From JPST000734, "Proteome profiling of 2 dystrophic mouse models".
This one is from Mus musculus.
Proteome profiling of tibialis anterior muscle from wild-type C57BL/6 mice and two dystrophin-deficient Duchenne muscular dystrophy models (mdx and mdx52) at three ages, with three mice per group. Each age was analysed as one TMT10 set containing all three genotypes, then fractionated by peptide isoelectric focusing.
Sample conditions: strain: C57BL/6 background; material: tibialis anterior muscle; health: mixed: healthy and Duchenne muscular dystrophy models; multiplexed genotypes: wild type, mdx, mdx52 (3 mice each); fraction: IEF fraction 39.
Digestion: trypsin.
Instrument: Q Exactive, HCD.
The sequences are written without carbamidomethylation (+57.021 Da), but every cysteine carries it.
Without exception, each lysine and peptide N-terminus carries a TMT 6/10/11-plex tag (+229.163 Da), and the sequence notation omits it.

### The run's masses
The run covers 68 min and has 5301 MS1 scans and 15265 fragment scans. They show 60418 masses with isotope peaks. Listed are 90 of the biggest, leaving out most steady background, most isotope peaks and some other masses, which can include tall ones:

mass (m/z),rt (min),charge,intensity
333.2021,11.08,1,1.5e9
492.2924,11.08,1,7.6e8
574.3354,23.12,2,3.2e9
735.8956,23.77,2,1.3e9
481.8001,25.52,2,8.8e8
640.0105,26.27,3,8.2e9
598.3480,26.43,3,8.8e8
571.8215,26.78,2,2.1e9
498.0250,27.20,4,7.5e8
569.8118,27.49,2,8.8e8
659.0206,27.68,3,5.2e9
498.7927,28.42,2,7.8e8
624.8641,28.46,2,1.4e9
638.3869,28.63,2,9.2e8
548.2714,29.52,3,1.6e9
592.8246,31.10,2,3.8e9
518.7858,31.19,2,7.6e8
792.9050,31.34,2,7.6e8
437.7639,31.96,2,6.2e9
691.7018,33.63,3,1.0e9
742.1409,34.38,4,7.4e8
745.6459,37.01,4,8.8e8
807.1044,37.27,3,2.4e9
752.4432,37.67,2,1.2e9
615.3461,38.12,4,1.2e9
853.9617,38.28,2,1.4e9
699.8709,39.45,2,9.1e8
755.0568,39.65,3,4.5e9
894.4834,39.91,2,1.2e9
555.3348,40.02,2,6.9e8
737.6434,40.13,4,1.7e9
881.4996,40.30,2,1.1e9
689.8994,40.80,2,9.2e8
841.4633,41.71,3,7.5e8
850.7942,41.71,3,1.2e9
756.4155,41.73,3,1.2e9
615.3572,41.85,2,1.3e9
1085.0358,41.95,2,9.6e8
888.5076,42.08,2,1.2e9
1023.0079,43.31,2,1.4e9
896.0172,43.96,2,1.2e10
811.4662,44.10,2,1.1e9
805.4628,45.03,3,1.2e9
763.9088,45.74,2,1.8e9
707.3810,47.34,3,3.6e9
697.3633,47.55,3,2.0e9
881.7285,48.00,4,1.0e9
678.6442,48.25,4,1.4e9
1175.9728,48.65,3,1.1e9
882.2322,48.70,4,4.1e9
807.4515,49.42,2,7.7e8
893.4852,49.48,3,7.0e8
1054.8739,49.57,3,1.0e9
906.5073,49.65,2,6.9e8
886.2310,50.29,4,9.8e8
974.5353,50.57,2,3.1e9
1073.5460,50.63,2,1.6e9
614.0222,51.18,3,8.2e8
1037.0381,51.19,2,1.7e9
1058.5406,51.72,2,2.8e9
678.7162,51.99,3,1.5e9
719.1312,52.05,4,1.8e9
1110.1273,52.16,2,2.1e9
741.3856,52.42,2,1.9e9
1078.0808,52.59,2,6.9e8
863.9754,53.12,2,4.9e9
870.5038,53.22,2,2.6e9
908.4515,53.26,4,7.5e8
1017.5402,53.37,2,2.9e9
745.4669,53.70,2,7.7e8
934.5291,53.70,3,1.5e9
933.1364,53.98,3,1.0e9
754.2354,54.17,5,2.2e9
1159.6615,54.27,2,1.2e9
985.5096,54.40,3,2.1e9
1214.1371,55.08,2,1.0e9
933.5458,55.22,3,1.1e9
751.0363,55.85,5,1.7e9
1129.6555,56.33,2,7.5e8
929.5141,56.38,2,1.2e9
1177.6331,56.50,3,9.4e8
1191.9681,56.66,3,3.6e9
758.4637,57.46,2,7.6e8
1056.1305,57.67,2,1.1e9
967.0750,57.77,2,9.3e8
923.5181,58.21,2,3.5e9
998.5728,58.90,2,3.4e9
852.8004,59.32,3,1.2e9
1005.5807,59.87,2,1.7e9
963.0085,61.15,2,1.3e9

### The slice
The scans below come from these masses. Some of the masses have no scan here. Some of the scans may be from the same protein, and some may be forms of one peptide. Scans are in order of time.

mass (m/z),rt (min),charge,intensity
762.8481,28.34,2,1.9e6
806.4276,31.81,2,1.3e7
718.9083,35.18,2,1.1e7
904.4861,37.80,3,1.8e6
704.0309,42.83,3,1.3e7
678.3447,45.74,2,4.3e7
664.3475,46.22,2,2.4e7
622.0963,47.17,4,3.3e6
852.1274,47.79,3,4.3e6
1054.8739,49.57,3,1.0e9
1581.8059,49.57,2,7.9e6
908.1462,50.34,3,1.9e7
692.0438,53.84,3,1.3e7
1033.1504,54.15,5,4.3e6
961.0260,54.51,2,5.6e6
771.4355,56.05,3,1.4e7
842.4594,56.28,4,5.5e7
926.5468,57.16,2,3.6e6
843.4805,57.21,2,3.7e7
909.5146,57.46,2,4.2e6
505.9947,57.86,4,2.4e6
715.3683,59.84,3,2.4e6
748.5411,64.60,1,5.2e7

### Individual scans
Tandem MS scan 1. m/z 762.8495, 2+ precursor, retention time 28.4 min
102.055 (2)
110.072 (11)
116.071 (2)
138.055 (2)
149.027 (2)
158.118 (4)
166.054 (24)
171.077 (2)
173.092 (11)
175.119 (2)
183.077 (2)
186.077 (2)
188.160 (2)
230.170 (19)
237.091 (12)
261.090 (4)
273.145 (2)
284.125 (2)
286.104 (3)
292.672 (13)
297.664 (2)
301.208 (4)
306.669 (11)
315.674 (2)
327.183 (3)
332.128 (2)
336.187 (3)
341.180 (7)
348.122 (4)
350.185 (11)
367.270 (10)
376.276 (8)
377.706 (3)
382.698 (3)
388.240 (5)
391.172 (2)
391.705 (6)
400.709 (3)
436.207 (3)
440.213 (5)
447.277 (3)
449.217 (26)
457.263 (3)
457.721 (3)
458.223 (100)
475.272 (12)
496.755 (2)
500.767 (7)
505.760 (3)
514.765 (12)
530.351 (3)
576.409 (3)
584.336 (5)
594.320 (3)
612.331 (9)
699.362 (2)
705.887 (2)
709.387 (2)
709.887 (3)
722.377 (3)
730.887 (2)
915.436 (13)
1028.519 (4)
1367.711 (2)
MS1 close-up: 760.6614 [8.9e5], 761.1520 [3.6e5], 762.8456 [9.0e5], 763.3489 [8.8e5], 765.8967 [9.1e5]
Sequence: ASSHSTDLMEAM[Oxidation]
Posterior probability: 99%
Peak annotations: y1 166.054, y2 237.091, b1 301.208, b2 388.240, b3 475.272, b4 612.331, b5 699.362, b6^2 400.709, b7 915.436, b7^2 458.223, b8 1028.519, b8^2 514.765, y2-CH4SO 173.092, y3-H2O 348.122, b3-H2O 457.263, b4-H2O 594.320, b6-H2O^2 391.705, b7-H2O^2 449.217, b8-H2O^2 505.760, a3 447.277, a4 584.336, int(ME) 261.090, int(MEA) 332.128, imm(E) 102.055, imm(H) 110.072, intact tag 230.170

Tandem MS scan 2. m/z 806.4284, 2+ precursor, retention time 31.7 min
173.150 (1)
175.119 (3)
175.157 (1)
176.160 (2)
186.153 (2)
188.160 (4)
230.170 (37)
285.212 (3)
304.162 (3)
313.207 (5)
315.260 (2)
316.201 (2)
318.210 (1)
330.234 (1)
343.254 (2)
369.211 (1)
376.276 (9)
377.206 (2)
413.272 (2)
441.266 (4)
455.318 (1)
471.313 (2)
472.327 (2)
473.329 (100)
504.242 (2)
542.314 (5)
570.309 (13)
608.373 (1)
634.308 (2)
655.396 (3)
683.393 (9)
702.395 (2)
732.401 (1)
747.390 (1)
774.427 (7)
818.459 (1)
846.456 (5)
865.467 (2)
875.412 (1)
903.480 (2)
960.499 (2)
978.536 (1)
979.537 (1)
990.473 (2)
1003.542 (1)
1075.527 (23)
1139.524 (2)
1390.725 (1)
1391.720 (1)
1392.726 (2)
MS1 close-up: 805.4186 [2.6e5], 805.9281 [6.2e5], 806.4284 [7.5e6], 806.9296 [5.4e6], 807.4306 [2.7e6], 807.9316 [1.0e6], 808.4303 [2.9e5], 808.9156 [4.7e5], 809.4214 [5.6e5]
Sequence: M[Oxidation]QELYGGDPK
Posterior probability: 99%
Peak annotations: y1 376.276, y2 473.329, y5 702.395, y6 865.467, y7 978.536, b1 377.206, b3 634.308, b4 747.390, b8 1139.524, y2-H2O 455.318, b2-CH4SO 441.266, b3-CH4SO 570.309, b4-CH4SO 683.393, b5-CH4SO 846.456, b6-CH4SO 903.480, b7-CH4SO 960.499, b8-CH4SO 1075.527, precursor-CH4SO^2 774.427, intact tag 230.170
Probable second peptide in the scan: IQHELEEAEER (2+, m/z 806.41): y1 175.119, y2 304.162, b2 471.313, y4 504.242, b3 608.373, y7 875.412, b6 979.537

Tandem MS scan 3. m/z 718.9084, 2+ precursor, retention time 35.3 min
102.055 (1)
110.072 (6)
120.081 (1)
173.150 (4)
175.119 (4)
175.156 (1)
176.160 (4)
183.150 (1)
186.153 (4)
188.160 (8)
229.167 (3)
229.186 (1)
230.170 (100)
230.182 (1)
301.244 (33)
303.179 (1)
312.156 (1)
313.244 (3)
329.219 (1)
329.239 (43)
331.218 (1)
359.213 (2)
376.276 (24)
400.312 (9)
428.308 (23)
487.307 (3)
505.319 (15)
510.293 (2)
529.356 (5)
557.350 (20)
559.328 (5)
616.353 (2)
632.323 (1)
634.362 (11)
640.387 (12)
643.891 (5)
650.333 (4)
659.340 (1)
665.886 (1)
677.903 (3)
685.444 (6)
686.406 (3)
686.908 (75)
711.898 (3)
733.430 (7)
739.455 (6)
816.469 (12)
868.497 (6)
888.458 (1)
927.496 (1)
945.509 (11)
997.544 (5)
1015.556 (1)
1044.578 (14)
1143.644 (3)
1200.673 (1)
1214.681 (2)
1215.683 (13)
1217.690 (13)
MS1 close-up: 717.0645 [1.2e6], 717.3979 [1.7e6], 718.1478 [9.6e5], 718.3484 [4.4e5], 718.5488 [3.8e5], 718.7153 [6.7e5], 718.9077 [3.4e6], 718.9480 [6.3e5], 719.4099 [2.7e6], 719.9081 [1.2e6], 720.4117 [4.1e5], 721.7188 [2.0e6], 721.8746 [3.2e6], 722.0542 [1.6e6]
Sequence: VVEM[Oxidation]VEEK
Posterior probability: 99%
Peak annotations: y1 376.276, y2 505.319, y3 634.362, y4 733.430, b1 329.239, b2 428.308, b3 557.350, y2-H2O 487.307, y3-H2O 616.353, y5-CH4SO 816.469, y6-CH4SO 945.509, y7-CH4SO 1044.578, b4-CH4SO 640.387, b5-CH4SO 739.455, b6-CH4SO 868.497, b7-CH4SO 997.544, a1 301.244, a2 400.312, a3 529.356, precursor-CH4SO^2 686.908, imm(E) 102.055, intact tag 230.170

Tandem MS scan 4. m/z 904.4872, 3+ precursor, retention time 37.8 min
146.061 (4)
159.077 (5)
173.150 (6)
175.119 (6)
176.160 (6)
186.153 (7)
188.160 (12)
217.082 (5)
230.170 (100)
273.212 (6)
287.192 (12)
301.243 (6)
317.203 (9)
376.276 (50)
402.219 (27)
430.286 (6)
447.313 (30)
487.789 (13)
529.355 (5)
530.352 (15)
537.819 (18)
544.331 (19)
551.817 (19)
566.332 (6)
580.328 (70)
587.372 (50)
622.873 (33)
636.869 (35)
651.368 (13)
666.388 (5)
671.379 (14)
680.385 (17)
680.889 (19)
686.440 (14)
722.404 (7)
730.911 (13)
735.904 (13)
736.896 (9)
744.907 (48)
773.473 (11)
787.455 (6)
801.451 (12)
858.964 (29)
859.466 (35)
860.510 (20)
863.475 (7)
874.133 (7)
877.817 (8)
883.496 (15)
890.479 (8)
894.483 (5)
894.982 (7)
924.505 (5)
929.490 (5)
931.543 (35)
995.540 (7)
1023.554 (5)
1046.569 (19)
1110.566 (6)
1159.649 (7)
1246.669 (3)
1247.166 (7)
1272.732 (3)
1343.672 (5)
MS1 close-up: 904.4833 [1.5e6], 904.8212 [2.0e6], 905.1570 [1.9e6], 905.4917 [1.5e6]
Sequence: GDKTNQGISELN[Deamidated]ASSVGM[Oxidation]AK
Posterior probability: 90%
Peak annotations: y1 376.276, y2 447.313, y4 651.368, y7 924.505, y8 995.540, y9 1110.566, b1 287.192, b2 402.219, b5^2 487.789, b6^2 551.817, b7 1159.649, b7^2 580.328, b8 1272.732, b8^2 636.869, b9^2 680.385, b10^2 744.907, b11^2 801.451, b12^2 858.964, b13^2 894.483, y2-NH3 430.286, y3-CH4SO 530.352, y4-CH4SO 587.372, y5-CH4SO 686.440, y6-CH4SO 773.473, y7-CH4SO 860.510, y8-CH4SO 931.543, y9-CH4SO 1046.569, b9-H2O^2 671.379, b10-H2O^2 735.904, b14-NH3^2 929.490, int(AS) 159.077, int(SE) 217.082, intact tag 230.170, b9^2 isotope 680.889, b12^2 isotope 859.466, b13^2 isotope 894.982

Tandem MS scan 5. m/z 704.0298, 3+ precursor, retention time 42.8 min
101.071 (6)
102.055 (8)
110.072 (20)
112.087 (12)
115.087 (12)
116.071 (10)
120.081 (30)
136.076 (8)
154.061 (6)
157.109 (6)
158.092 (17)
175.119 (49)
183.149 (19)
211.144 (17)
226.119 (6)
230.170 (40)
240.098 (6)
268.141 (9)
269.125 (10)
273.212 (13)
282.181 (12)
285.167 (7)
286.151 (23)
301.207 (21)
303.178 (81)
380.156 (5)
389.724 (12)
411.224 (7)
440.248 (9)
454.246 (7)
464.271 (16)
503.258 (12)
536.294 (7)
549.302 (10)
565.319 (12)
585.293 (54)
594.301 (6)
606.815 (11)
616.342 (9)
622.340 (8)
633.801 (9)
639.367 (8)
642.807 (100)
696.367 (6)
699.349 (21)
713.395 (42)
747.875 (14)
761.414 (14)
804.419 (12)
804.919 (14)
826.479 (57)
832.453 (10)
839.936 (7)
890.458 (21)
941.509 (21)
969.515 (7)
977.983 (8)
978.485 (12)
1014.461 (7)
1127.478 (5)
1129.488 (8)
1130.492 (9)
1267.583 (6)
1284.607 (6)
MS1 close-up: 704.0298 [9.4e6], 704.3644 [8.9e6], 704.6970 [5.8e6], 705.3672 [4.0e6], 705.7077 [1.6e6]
Sequence: AYTGREFDDLPLAEQR
Posterior probability: 99%
Peak annotations: y1 175.119, y2 303.178, y4 503.258, y5 616.342, y6 713.395, y7 826.479, y8 941.509, b1 301.207, b2 464.271, b3 565.319, b4 622.340, b5^2 389.724, b6^2 454.246, b8^2 585.293, b9 1284.607, b9^2 642.807, b10^2 699.349, b11^2 747.875, b12^2 804.419, b13^2 839.936, y1-H2O 157.109, y1-NH3 158.092, y2-H2O 285.167, y2-NH3 286.151, y6-NH3 696.367, b5-NH3 761.414, b6-NH3 890.458, b9-NH3 1267.583, b9-H2O^2 633.801, a1 273.212, int(LP-CO) 183.149, int(LP) 211.144, int(PLA) 282.181, int(PLAE) 411.224, imm(Q) 101.071, imm(E) 102.055, imm(R-NH3) 112.087, imm(F) 120.081, imm(Y) 136.076, intact tag 230.170, b12^2 isotope 804.919

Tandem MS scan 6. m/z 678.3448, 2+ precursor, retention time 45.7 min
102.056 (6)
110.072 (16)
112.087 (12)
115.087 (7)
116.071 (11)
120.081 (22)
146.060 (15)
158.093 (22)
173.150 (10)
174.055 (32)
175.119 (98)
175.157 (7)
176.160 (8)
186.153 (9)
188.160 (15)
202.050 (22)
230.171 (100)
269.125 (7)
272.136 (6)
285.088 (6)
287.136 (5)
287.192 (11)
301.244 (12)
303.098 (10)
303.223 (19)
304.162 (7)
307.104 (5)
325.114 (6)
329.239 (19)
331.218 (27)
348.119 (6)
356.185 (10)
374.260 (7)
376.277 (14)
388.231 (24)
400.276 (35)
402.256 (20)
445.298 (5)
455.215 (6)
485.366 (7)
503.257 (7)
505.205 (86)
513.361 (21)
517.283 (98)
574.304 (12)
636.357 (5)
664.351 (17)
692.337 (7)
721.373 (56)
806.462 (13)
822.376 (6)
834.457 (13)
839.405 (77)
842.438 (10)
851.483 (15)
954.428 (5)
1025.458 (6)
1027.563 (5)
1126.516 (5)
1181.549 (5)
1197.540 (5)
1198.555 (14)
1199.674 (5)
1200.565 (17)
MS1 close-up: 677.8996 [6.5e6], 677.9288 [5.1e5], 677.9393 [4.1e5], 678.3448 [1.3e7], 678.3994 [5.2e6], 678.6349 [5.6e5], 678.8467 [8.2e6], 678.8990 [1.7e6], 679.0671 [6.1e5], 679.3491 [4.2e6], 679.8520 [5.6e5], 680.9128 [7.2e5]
Sequence: TADFGIW[Dioxidation]ER
Posterior probability: 90%
Peak annotations: y1 175.119, y2 304.162, y5 692.337, y6 839.405, y7 954.428, b1 331.218, b2 402.256, b3 517.283, b4 664.351, b5 721.373, b6 834.457, y1-NH3 158.093, y2-NH3 287.136, y3-NH3 505.205, y6-NH3 822.376, a1 303.223, a2 374.260, a4 636.357, a6 806.462, int(W[Dioxidation]E) 348.119, imm(E) 102.056, imm(R-NH3) 112.087, imm(F) 120.081, intact tag 230.171

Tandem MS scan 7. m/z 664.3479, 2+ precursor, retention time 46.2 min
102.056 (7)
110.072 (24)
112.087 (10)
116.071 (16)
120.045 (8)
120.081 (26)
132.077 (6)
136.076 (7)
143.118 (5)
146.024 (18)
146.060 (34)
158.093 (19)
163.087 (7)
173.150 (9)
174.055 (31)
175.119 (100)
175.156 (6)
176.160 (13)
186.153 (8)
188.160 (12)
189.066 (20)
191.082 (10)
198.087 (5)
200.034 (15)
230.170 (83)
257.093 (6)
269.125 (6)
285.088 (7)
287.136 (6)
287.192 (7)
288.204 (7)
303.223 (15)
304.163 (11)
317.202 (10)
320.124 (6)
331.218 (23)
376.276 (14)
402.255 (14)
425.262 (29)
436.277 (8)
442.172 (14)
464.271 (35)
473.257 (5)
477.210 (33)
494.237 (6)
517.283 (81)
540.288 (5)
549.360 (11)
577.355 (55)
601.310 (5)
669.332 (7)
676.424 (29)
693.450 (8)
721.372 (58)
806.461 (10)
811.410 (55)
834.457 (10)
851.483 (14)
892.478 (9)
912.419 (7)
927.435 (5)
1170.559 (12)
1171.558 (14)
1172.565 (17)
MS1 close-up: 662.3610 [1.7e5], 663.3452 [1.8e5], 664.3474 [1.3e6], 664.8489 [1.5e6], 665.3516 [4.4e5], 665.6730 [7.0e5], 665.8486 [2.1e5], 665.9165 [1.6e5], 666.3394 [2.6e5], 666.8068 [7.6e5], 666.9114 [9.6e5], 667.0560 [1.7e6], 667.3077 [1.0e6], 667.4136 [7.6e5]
Against scan 6, the neutral mass is about 27.99 Da lighter. The peaks in common include that scan's b1, b2, b3, b5, b6, y1 and y2. Shifted by that mass: scan 6's y6 to 811.410.
Sequence: TADFGIW[Trp->Kynurenin]ER
Posterior probability: 90%
Peak annotations: y1 175.119, y2 304.163, y3 494.237, y6 811.410, b1 331.218, b2 402.255, b3 517.283, b5 721.372, b6 834.457, y1-NH3 158.093, y2-NH3 287.136, y3-NH3 477.210, a1 303.223, a6 806.461, int(DFG) 320.124, imm(E) 102.056, imm(R-NH3) 112.087, imm(F) 120.081, intact tag 230.170

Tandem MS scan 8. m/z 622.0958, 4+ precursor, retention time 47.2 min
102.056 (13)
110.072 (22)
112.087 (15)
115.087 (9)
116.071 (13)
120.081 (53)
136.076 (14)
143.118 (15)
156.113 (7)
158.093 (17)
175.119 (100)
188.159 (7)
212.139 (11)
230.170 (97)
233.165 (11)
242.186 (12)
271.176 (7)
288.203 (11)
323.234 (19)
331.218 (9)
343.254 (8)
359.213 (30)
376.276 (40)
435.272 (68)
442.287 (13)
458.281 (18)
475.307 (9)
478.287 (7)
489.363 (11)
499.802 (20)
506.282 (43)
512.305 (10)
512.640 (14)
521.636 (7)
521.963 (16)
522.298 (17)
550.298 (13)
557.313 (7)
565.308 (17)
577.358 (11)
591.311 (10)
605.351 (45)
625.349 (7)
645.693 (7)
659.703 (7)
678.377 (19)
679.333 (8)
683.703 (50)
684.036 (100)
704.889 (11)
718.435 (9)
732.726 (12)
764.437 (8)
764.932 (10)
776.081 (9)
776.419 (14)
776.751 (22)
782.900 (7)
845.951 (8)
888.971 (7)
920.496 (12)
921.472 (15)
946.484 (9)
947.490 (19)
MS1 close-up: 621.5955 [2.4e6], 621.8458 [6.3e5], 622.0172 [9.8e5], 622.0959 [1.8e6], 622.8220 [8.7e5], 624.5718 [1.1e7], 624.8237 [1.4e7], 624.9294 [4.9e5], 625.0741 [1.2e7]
Sequence: EFVISDRKELEEDFIR selected as M+2
Posterior probability: 99%
Peak annotations: y1 175.119, y2 288.203, y3 435.272, y4 550.298, y7 921.472, y10^3 521.963, b1 359.213, b2 506.282, b3 605.351, b4 718.435, b6 920.496, b9^3 521.636, b13^3 683.703, b14^3 732.726, y1-NH3 158.093, y2-NH3 271.176, a1 331.218, a2 478.287, a3 577.358, imm(E) 102.056, imm(R-NH3) 112.087, imm(F) 120.081, intact tag 230.170, y10^3 isotope 522.298, b13^3 isotope 684.036

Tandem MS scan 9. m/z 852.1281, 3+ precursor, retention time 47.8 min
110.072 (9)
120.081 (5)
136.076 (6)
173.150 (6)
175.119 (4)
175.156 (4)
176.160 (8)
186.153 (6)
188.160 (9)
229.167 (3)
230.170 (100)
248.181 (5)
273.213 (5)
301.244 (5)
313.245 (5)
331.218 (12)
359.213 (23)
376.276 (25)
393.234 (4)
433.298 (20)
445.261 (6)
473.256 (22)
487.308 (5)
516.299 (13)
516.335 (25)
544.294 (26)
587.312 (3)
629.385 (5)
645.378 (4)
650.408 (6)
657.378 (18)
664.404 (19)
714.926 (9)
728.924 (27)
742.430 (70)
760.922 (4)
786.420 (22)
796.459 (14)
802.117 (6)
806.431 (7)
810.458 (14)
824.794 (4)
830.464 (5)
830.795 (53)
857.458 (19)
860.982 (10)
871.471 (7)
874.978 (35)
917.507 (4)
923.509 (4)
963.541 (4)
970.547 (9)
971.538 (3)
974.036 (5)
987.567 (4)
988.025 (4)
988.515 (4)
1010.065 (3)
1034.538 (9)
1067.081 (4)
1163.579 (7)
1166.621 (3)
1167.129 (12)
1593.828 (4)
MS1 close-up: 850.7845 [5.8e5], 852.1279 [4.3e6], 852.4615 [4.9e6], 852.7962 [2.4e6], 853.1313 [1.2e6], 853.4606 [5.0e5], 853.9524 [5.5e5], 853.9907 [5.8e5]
Sequence: ENAIEALKEYEPEM[Oxidation]GK
Posterior probability: 99%
Peak annotations: y1 376.276, y2 433.298, y5 806.431, b1 359.213, b2 473.256, b3 544.294, b4 657.378, b5 786.420, b6 857.458, b7 970.547, b8^2 664.404, b9^2 728.924, b10^2 810.458, b11^2 874.978, b12^2 923.509, b13^2 988.025, y3-CH4SO 516.335, y4-CH4SO 645.378, y5-CH4SO 742.430, y6-CH4SO 871.471, y7-CH4SO 1034.538, y8-CH4SO 1163.579, a1 331.218, a2 445.261, a3 516.299, a4 629.385, precursor-CH4SO^3 830.795, int(KE) 487.308, imm(Y) 136.076, intact tag 230.170

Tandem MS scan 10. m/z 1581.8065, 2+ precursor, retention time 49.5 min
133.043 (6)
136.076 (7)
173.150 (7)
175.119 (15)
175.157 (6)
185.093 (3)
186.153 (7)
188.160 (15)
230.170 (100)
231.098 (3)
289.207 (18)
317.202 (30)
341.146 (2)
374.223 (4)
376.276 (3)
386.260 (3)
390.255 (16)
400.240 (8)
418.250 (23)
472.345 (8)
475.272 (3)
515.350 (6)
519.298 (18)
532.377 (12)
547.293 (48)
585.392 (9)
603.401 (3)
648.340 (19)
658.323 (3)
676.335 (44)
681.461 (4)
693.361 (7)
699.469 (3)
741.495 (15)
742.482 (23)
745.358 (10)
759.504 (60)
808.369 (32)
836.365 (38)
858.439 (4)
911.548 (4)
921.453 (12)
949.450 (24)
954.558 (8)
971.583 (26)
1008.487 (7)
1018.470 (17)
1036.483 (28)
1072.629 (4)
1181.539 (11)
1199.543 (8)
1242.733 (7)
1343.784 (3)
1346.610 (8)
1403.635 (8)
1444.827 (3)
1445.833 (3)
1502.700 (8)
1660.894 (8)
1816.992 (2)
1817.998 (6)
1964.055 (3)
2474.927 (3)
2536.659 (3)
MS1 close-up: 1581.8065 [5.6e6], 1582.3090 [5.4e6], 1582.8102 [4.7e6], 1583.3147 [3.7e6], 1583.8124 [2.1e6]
Sequence: STEECLSYFGVSETTGLTPDQVKR
Posterior probability: 99%
Peak annotations: y1 175.119, y2 532.377, y4 759.504, y6 971.583, y7 1072.629, y9 1242.733, y10 1343.784, y11 1444.827, y13 1660.894, y15 1816.992, y16 1964.055, b1 317.202, b2 418.250, b3 547.293, b4 676.335, b5 836.365, b6 949.450, b7 1036.483, b8 1199.543, b9 1346.610, b10 1403.635, b11 1502.700, y2-NH3 515.350, y4-H2O 741.495, y4-NH3 742.482, y6-NH3 954.558, b2-H2O 400.240, b4-H2O 658.323, b7-H2O 1018.470, b8-H2O 1181.539, a1 289.207, a2 390.255, a3 519.298, a4 648.340, a5 808.369, a6 921.453, a7 1008.487, int(TE) 231.098, int(PDQ) 341.146, int(QVK) 585.392, imm(C(cam)) 133.043, imm(Y) 136.076, intact tag 230.170, y11 isotope 1445.833

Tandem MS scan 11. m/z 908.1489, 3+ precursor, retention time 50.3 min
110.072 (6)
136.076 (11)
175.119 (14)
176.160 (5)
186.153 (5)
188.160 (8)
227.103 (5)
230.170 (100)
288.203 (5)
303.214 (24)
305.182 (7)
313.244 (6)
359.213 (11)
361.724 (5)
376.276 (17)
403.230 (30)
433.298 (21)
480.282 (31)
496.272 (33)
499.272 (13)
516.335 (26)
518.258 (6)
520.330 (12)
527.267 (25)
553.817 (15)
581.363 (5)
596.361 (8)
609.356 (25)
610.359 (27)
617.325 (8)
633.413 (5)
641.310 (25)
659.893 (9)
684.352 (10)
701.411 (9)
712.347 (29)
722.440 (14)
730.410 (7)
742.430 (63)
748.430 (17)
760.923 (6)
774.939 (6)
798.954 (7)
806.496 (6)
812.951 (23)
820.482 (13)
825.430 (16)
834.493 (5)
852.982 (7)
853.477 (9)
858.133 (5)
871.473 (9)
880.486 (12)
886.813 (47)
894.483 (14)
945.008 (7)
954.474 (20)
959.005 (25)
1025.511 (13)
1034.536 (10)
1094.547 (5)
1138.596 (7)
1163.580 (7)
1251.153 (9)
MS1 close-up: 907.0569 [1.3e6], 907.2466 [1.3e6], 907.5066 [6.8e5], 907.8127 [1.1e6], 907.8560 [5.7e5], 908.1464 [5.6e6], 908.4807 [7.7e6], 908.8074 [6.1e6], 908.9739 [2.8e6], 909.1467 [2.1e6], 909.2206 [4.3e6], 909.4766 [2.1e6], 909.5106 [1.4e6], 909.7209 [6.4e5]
Compared with scan 9, this peptide measures about 168.06 Da heavier. The peaks in common include scan 9's y1 and y2. Moved by the same mass: that scan's b1 to 527.267 (b3 here), b2 to 641.310 (b4 here), b3 to 712.347 (b5 here), b4 to 825.430 (b6 here), b5 to 954.474 (b7 here).
Sequence: N[Ammonia-loss]AENAIEALKEYEPEM[Oxidation]GK
Posterior probability: 65%
Other contenders: none of these, probability 35%
Peak annotations: y1 376.276, y2 433.298, b3 527.267, b4 641.310, b5 712.347, b6 825.430, b7 954.474, b8 1025.511, b9 1138.596, b10^2 748.430, b11^2 812.951, b12^2 894.483, b13^2 959.005, y3-CH4SO 516.335, y5-CH4SO 742.430, y6-CH4SO 871.473, y7-CH4SO 1034.536, y8-CH4SO 1163.580, a3 499.272, a5 684.352, precursor-CH4SO^3 886.813, imm(Y) 136.076, intact tag 230.170

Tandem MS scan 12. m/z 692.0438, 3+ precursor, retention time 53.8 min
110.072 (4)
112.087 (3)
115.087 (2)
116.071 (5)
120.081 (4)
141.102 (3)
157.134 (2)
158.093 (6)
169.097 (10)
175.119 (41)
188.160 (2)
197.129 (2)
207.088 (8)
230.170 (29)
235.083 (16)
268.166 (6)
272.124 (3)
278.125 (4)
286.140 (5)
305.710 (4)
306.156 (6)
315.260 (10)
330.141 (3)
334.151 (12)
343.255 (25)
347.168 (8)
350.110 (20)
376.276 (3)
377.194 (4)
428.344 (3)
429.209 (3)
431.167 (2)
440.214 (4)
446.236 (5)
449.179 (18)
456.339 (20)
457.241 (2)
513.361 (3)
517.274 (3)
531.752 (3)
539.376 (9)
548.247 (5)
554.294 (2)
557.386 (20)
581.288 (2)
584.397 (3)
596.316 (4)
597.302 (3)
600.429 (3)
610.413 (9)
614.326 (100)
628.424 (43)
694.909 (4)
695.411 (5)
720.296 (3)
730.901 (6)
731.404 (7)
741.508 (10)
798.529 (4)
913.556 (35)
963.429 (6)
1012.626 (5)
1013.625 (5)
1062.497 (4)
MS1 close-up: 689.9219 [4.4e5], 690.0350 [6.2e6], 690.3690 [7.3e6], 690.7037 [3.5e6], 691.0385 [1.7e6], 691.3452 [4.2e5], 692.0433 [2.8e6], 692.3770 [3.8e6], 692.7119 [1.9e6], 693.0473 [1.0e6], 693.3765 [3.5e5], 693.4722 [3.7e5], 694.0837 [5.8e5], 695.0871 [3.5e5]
Sequence: LITAIGDVVN[Ammonia-loss]HDPAVGDR
Posterior probability: 70%
Other contenders: none of these, probability 30%
Peak annotations: y1 175.119, y3 347.168, y4 446.236, y5 517.274, y6 614.326, y9 963.429, y10 1062.497, y10^2 531.752, y11^2 581.288, b1 343.255, b2 456.339, b3 557.386, b4 628.424, b5 741.508, b6 798.529, b7 913.556, b8 1012.626, b12^2 730.901, y1-NH3 158.093, y3-NH3 330.141, y4-NH3 429.209, y6-H2O 596.316, y6-NH3 597.302, b3-H2O 539.376, b4-H2O 610.413, a1 315.260, a2 428.344, a4 600.429, int(PA-CO) 141.102, int(PA) 169.097, int(N[Ammonia-loss]H-CO) 207.088, int(N[Ammonia-loss]H) 235.083, int(PAV) 268.166, int(GDV) 272.124, int(IGD) 286.140, int(VN[Ammonia-loss]H) 334.151, int(N[Ammonia-loss]HD) 350.110, int(PAVGD) 440.214, int(VN[Ammonia-loss]HD) 449.179, imm(H) 110.072, imm(R-NH3) 112.087, intact tag 230.170, b12^2 isotope 731.404, b8 isotope 1013.625

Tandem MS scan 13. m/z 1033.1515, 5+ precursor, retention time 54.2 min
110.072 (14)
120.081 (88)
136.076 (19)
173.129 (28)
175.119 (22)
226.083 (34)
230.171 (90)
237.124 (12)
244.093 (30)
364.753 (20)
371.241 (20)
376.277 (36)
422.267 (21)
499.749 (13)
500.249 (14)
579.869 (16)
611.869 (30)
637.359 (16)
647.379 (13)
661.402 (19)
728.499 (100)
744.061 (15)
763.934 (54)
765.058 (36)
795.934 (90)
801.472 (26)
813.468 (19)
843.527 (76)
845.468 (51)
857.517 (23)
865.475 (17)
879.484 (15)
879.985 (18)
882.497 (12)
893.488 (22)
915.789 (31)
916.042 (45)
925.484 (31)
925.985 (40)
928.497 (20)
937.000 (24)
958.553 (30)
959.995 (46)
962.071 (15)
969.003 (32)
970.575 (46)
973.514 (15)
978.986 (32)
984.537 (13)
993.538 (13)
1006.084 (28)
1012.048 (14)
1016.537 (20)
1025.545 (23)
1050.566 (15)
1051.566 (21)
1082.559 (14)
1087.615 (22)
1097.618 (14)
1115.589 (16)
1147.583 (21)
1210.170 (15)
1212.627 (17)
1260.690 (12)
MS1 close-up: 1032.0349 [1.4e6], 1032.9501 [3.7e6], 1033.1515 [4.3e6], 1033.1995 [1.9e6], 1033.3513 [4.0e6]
Sequence: MFIIDKVDGDVCSLNEFSITGSTYAPEGEVLKN[Deamidated]DKPVR
Posterior probability: 90%
Peak annotations: y1 175.119, y3 371.241, y4 728.499, y4^2 364.753, y5 843.527, y5^2 422.267, y6 958.553, y11^2 857.517, y13^2 970.575, y13^3 647.379, y14^2 1006.084, y15^2 1087.615, y18^2 1210.170, y19^2 1260.690, b17-H2O^2 1212.627, imm(F) 120.081, imm(Y) 136.076, intact tag 230.171

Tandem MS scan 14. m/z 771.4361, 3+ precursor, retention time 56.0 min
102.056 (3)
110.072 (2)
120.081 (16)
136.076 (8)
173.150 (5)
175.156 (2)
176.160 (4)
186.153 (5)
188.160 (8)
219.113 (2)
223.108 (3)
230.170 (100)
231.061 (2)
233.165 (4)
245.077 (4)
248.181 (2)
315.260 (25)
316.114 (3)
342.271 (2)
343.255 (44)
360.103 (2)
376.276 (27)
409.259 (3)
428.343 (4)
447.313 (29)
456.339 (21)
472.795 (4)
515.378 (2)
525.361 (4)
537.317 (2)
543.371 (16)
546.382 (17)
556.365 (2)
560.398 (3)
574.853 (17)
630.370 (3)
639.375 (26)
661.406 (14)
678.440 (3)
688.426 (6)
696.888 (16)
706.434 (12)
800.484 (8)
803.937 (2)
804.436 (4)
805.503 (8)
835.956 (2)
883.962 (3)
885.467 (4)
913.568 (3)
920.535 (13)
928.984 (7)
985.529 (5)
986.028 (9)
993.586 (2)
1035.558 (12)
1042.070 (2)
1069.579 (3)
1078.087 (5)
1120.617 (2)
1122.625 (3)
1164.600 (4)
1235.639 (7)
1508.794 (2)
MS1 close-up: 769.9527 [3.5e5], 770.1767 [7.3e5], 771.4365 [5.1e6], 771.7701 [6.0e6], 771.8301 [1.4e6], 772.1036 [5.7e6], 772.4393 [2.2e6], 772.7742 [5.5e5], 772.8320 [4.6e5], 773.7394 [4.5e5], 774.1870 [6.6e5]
Sequence: LLSYVDDEAFIRDVAK
Posterior probability: 99%
Peak annotations: y1 376.276, y2 447.313, y3 546.382, y4 661.406, y5^2 409.259, y8^2 574.853, y9^2 639.375, y10^2 696.888, y12^2 803.937, y13^2 885.467, y14^2 928.984, y15^2 985.529, b1 343.255, b2 456.339, b3 543.371, b4 706.434, b5 805.503, b6 920.535, b7 1035.558, b8 1164.600, b9 1235.639, b13^2 883.962, y5-NH3 800.484, y6-NH3 913.568, y9-H2O^2 630.370, b3-H2O 525.361, b4-H2O 688.426, a1 315.260, a2 428.343, a3 515.378, a4 678.440, int(AF) 219.113, int(DD) 231.061, int(DE) 245.077, int(DEA) 316.114, int(DDE) 360.103, imm(E) 102.056, imm(F) 120.081, imm(Y) 136.076, intact tag 230.170, y12^2 isotope 804.436, y15^2 isotope 986.028

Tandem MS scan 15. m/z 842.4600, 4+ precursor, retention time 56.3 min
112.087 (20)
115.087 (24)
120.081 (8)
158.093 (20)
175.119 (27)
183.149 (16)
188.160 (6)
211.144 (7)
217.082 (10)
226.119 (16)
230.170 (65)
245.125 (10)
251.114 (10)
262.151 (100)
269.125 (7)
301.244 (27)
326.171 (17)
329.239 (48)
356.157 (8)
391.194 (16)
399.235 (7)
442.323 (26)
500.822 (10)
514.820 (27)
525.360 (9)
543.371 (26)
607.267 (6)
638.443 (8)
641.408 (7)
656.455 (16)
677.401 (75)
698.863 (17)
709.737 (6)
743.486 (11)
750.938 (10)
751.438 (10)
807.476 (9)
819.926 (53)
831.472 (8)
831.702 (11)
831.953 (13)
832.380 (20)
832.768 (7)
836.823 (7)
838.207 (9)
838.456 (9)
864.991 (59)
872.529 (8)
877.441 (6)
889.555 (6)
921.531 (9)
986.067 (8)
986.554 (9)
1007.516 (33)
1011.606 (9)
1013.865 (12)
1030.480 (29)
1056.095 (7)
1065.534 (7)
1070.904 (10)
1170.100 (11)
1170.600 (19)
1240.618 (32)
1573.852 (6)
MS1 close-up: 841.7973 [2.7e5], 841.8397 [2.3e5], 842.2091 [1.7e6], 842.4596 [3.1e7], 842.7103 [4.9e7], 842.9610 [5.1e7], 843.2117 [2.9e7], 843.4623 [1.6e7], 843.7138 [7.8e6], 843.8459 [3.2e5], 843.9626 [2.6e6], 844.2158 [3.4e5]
Sequence: VLTLSERPLDFLDLERPLPTPQSEESR
Posterior probability: 99%
Peak annotations: y1 175.119, y2 262.151, y3 391.194, y5 607.267, y7 832.380, y9 1030.480, y11 1240.618, y12^2 698.863, y14^2 819.926, y15^2 877.441, y17^2 1007.516, y20^2 1170.100, b1 329.239, b2 442.323, b3 543.371, b4 656.455, b5 743.486, b6 872.529, b7^2 514.820, b10^2 677.401, b11^2 750.938, b12^2 807.476, b13^2 864.991, b14^2 921.531, b16^3 709.737, y1-NH3 158.093, y2-NH3 245.125, b3-H2O 525.360, b4-H2O 638.443, b7-NH3 1011.606, a1 301.244, precursor-NH3^4 838.207, int(PL-CO) 183.149, int(PL) 211.144, int(SE) 217.082, int(PQ) 226.119, int(PLD) 326.171, int(LER) 399.235, imm(R-NH3) 112.087, imm(F) 120.081, intact tag 230.170, b11^2 isotope 751.438, precursor-NH3^4 isotope 838.456, y20^2 isotope 1170.600

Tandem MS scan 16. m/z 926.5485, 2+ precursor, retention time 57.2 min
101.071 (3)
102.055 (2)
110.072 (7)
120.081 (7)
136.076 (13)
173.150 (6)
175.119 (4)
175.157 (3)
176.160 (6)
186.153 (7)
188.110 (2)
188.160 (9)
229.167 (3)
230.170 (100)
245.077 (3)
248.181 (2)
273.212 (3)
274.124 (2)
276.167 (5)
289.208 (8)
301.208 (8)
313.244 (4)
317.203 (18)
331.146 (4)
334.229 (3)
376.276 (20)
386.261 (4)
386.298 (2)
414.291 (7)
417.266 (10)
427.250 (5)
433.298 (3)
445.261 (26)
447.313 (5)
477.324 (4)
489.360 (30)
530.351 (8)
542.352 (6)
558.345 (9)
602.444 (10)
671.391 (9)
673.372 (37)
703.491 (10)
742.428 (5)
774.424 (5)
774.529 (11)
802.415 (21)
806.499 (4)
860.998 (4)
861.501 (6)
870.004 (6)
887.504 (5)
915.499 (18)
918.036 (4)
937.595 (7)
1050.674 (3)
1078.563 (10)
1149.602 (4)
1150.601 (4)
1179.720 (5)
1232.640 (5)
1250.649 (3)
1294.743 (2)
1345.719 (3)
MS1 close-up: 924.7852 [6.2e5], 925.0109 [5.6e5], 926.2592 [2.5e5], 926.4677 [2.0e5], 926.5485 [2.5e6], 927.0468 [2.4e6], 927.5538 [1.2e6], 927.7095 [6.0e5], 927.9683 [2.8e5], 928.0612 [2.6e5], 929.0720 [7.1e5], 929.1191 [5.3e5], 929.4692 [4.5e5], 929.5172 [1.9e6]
Sequence: SQIDELYATIKI
Posterior probability: 99%
Peak annotations: y2 489.360, y3 602.444, y4 703.491, y5 774.529, y6 937.595, y7 1050.674, y8 1179.720, y9 1294.743, b1 317.203, b2 445.261, b3 558.345, b4 673.372, b5 802.415, b6 915.499, b7 1078.563, b8 1149.602, b9 1250.649, b11^2 860.998, b2-H2O 427.250, b9-H2O 1232.640, b10-H2O 1345.719, a1 289.208, a2 417.266, a3 530.351, a5 774.424, a6 887.504, precursor-NH3^2 918.036, int(DE) 245.077, imm(Q) 101.071, imm(E) 102.055, imm(Y) 136.076, intact tag 230.170, b11^2 isotope 861.501, b8 isotope 1150.601

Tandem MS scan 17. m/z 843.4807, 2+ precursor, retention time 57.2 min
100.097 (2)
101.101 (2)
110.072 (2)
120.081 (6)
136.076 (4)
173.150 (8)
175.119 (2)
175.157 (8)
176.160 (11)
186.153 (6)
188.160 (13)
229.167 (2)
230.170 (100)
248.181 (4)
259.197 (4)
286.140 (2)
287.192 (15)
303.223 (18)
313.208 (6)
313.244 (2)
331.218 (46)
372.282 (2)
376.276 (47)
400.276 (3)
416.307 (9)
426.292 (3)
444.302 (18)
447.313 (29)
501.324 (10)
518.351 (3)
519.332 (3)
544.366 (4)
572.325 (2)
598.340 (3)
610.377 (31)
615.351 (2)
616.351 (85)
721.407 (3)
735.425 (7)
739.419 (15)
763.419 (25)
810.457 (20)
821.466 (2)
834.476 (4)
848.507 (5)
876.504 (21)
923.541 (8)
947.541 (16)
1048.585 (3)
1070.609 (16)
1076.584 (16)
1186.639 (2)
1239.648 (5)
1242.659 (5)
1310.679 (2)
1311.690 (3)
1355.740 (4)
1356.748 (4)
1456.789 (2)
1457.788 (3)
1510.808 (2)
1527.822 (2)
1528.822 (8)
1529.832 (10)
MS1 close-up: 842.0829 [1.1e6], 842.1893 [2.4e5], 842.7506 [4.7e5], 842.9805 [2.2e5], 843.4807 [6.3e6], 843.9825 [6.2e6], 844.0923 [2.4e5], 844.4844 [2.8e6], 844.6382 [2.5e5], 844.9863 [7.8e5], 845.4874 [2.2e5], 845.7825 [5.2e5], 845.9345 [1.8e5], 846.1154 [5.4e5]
Sequence: TLGDFLAEYAK
Posterior probability: 99%
Peak annotations: y1 376.276, y2 447.313, y3 610.377, y4 739.419, y5 810.457, y6 923.541, y7 1070.609, y9 1242.659, y10 1355.740, b1 331.218, b2 444.302, b3 501.324, b4 616.351, b5 763.419, b6 876.504, b7 947.541, b8 1076.584, b9 1239.648, b10 1310.679, y4-H2O 721.407, b2-H2O 426.292, b4-H2O 598.340, a1 303.223, a2 416.307, a5 735.425, a6 848.507, a8 1048.585, precursor-H2O^2 834.476, int(LGD) 286.140, imm(F) 120.081, imm(Y) 136.076, intact tag 230.170, b10 isotope 1311.690, y10 isotope 1356.748

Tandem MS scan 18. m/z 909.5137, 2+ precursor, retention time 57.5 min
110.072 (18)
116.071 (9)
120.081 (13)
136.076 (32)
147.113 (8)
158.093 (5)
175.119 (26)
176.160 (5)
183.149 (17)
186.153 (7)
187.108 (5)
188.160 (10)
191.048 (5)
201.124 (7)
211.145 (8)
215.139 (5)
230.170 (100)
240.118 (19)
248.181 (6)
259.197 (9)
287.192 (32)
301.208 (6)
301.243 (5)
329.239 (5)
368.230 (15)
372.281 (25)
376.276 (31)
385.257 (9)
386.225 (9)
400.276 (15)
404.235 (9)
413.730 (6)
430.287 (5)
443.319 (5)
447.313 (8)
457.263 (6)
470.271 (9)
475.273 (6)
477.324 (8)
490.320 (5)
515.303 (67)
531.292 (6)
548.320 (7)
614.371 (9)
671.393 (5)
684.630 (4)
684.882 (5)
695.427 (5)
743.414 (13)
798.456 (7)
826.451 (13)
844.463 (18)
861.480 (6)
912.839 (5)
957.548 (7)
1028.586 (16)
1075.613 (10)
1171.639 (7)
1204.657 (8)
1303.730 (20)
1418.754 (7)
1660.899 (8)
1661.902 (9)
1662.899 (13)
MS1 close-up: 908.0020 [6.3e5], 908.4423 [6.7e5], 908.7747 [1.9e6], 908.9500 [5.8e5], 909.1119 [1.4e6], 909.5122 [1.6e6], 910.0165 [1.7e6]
Sequence: GIDVETIAE[Methyl]VYPIR
Posterior probability: 90%
Peak annotations: y1 175.119, y3 385.257, y4 548.320, y7 861.480, y9 1075.613, y10 1204.657, y11 1303.730, y12 1418.754, b1 287.192, b2 400.276, b3 515.303, b4 614.371, b5 743.414, b6 844.463, b7 957.548, b8 1028.586, b9 1171.639, y1-NH3 158.093, y3-NH3 368.230, y4-NH3 531.292, b6-H2O 826.451, a1 259.197, a2 372.281, int(PI-CO) 183.149, int(PI) 211.145, int(TI) 215.139, imm(Y) 136.076, intact tag 230.170

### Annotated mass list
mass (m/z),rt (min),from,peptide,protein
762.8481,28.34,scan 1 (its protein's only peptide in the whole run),ASSHSTDLMEAM[Oxidation],Pkm (rests on one peptide)
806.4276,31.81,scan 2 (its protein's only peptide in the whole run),M[Oxidation]QELYGGDPK,Htatsf1 (rests on one peptide)
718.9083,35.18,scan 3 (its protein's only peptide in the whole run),VVEM[Oxidation]VEEK,Larp1 (rests on one peptide)
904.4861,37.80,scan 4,GDKTNQGISELN[Deamidated]ASSVGM[Oxidation]AK,Phka1
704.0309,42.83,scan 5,AYTGREFDDLPLAEQR,Atp2a1
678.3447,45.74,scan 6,TADFGIW[Dioxidation]ER,Phka1
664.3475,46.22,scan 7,TADFGIW[Trp->Kynurenin]ER,Phka1
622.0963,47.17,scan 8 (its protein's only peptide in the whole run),EFVISDRKELEEDFIR selected as M+2,Cotl1 (rests on one peptide)
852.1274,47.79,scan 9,ENAIEALKEYEPEM[Oxidation]GK,Atp2a1 (or a close relative)
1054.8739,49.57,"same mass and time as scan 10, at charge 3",STEECLSYFGVSETTGLTPDQVKR,Atp2a1
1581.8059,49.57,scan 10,STEECLSYFGVSETTGLTPDQVKR,Atp2a1
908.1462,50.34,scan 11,N[Ammonia-loss]AENAIEALKEYEPEM[Oxidation]GK (uncertain),"Atp2a1 (or a close relative), if the peptide is right"
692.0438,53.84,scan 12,LITAIGDVVN[Ammonia-loss]HDPAVGDR (uncertain),"Pygm, if the peptide is right"
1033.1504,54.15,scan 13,MFIIDKVDGDVCSLNEFSITGSTYAPEGEVLKN[Deamidated]DKPVR,Atp2a1
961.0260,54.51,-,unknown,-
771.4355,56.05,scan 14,LLSYVDDEAFIRDVAK,Pygm
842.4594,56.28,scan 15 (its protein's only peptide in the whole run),VLTLSERPLDFLDLERPLPTPQSEESR,Mff (rests on one peptide)
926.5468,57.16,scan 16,SQIDELYATIKI,Acsl1
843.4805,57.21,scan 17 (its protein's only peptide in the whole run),TLGDFLAEYAK,Parp1 (rests on one peptide)
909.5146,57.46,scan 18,GIDVETIAE[Methyl]VYPIR,Phka1
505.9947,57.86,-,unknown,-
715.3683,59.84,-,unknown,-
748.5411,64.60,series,"probably an ethoxylated polymer, in a series 44.026 Da apart in neutral mass",-

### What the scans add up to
- Scans 4, 6, 7 and 18: 3 peptides of Phosphorylase b kinase regulatory subunit alpha, skeletal muscle isoform (Phka1, P18826). These scans cover residues 178-206 and 459-472 of its 1241 residues.
- Scans 5, 9, 10 and 13: 4 peptides of Sarcoplasmic/endoplasmic reticulum calcium ATPase 1 (Atp2a1, Q8R429). These scans cover residues 8-31, 113-128, 366-403 and 652-667 of its 994 residues. 1 of the peptides could also come from a close relative. Scan 11 may belong here too.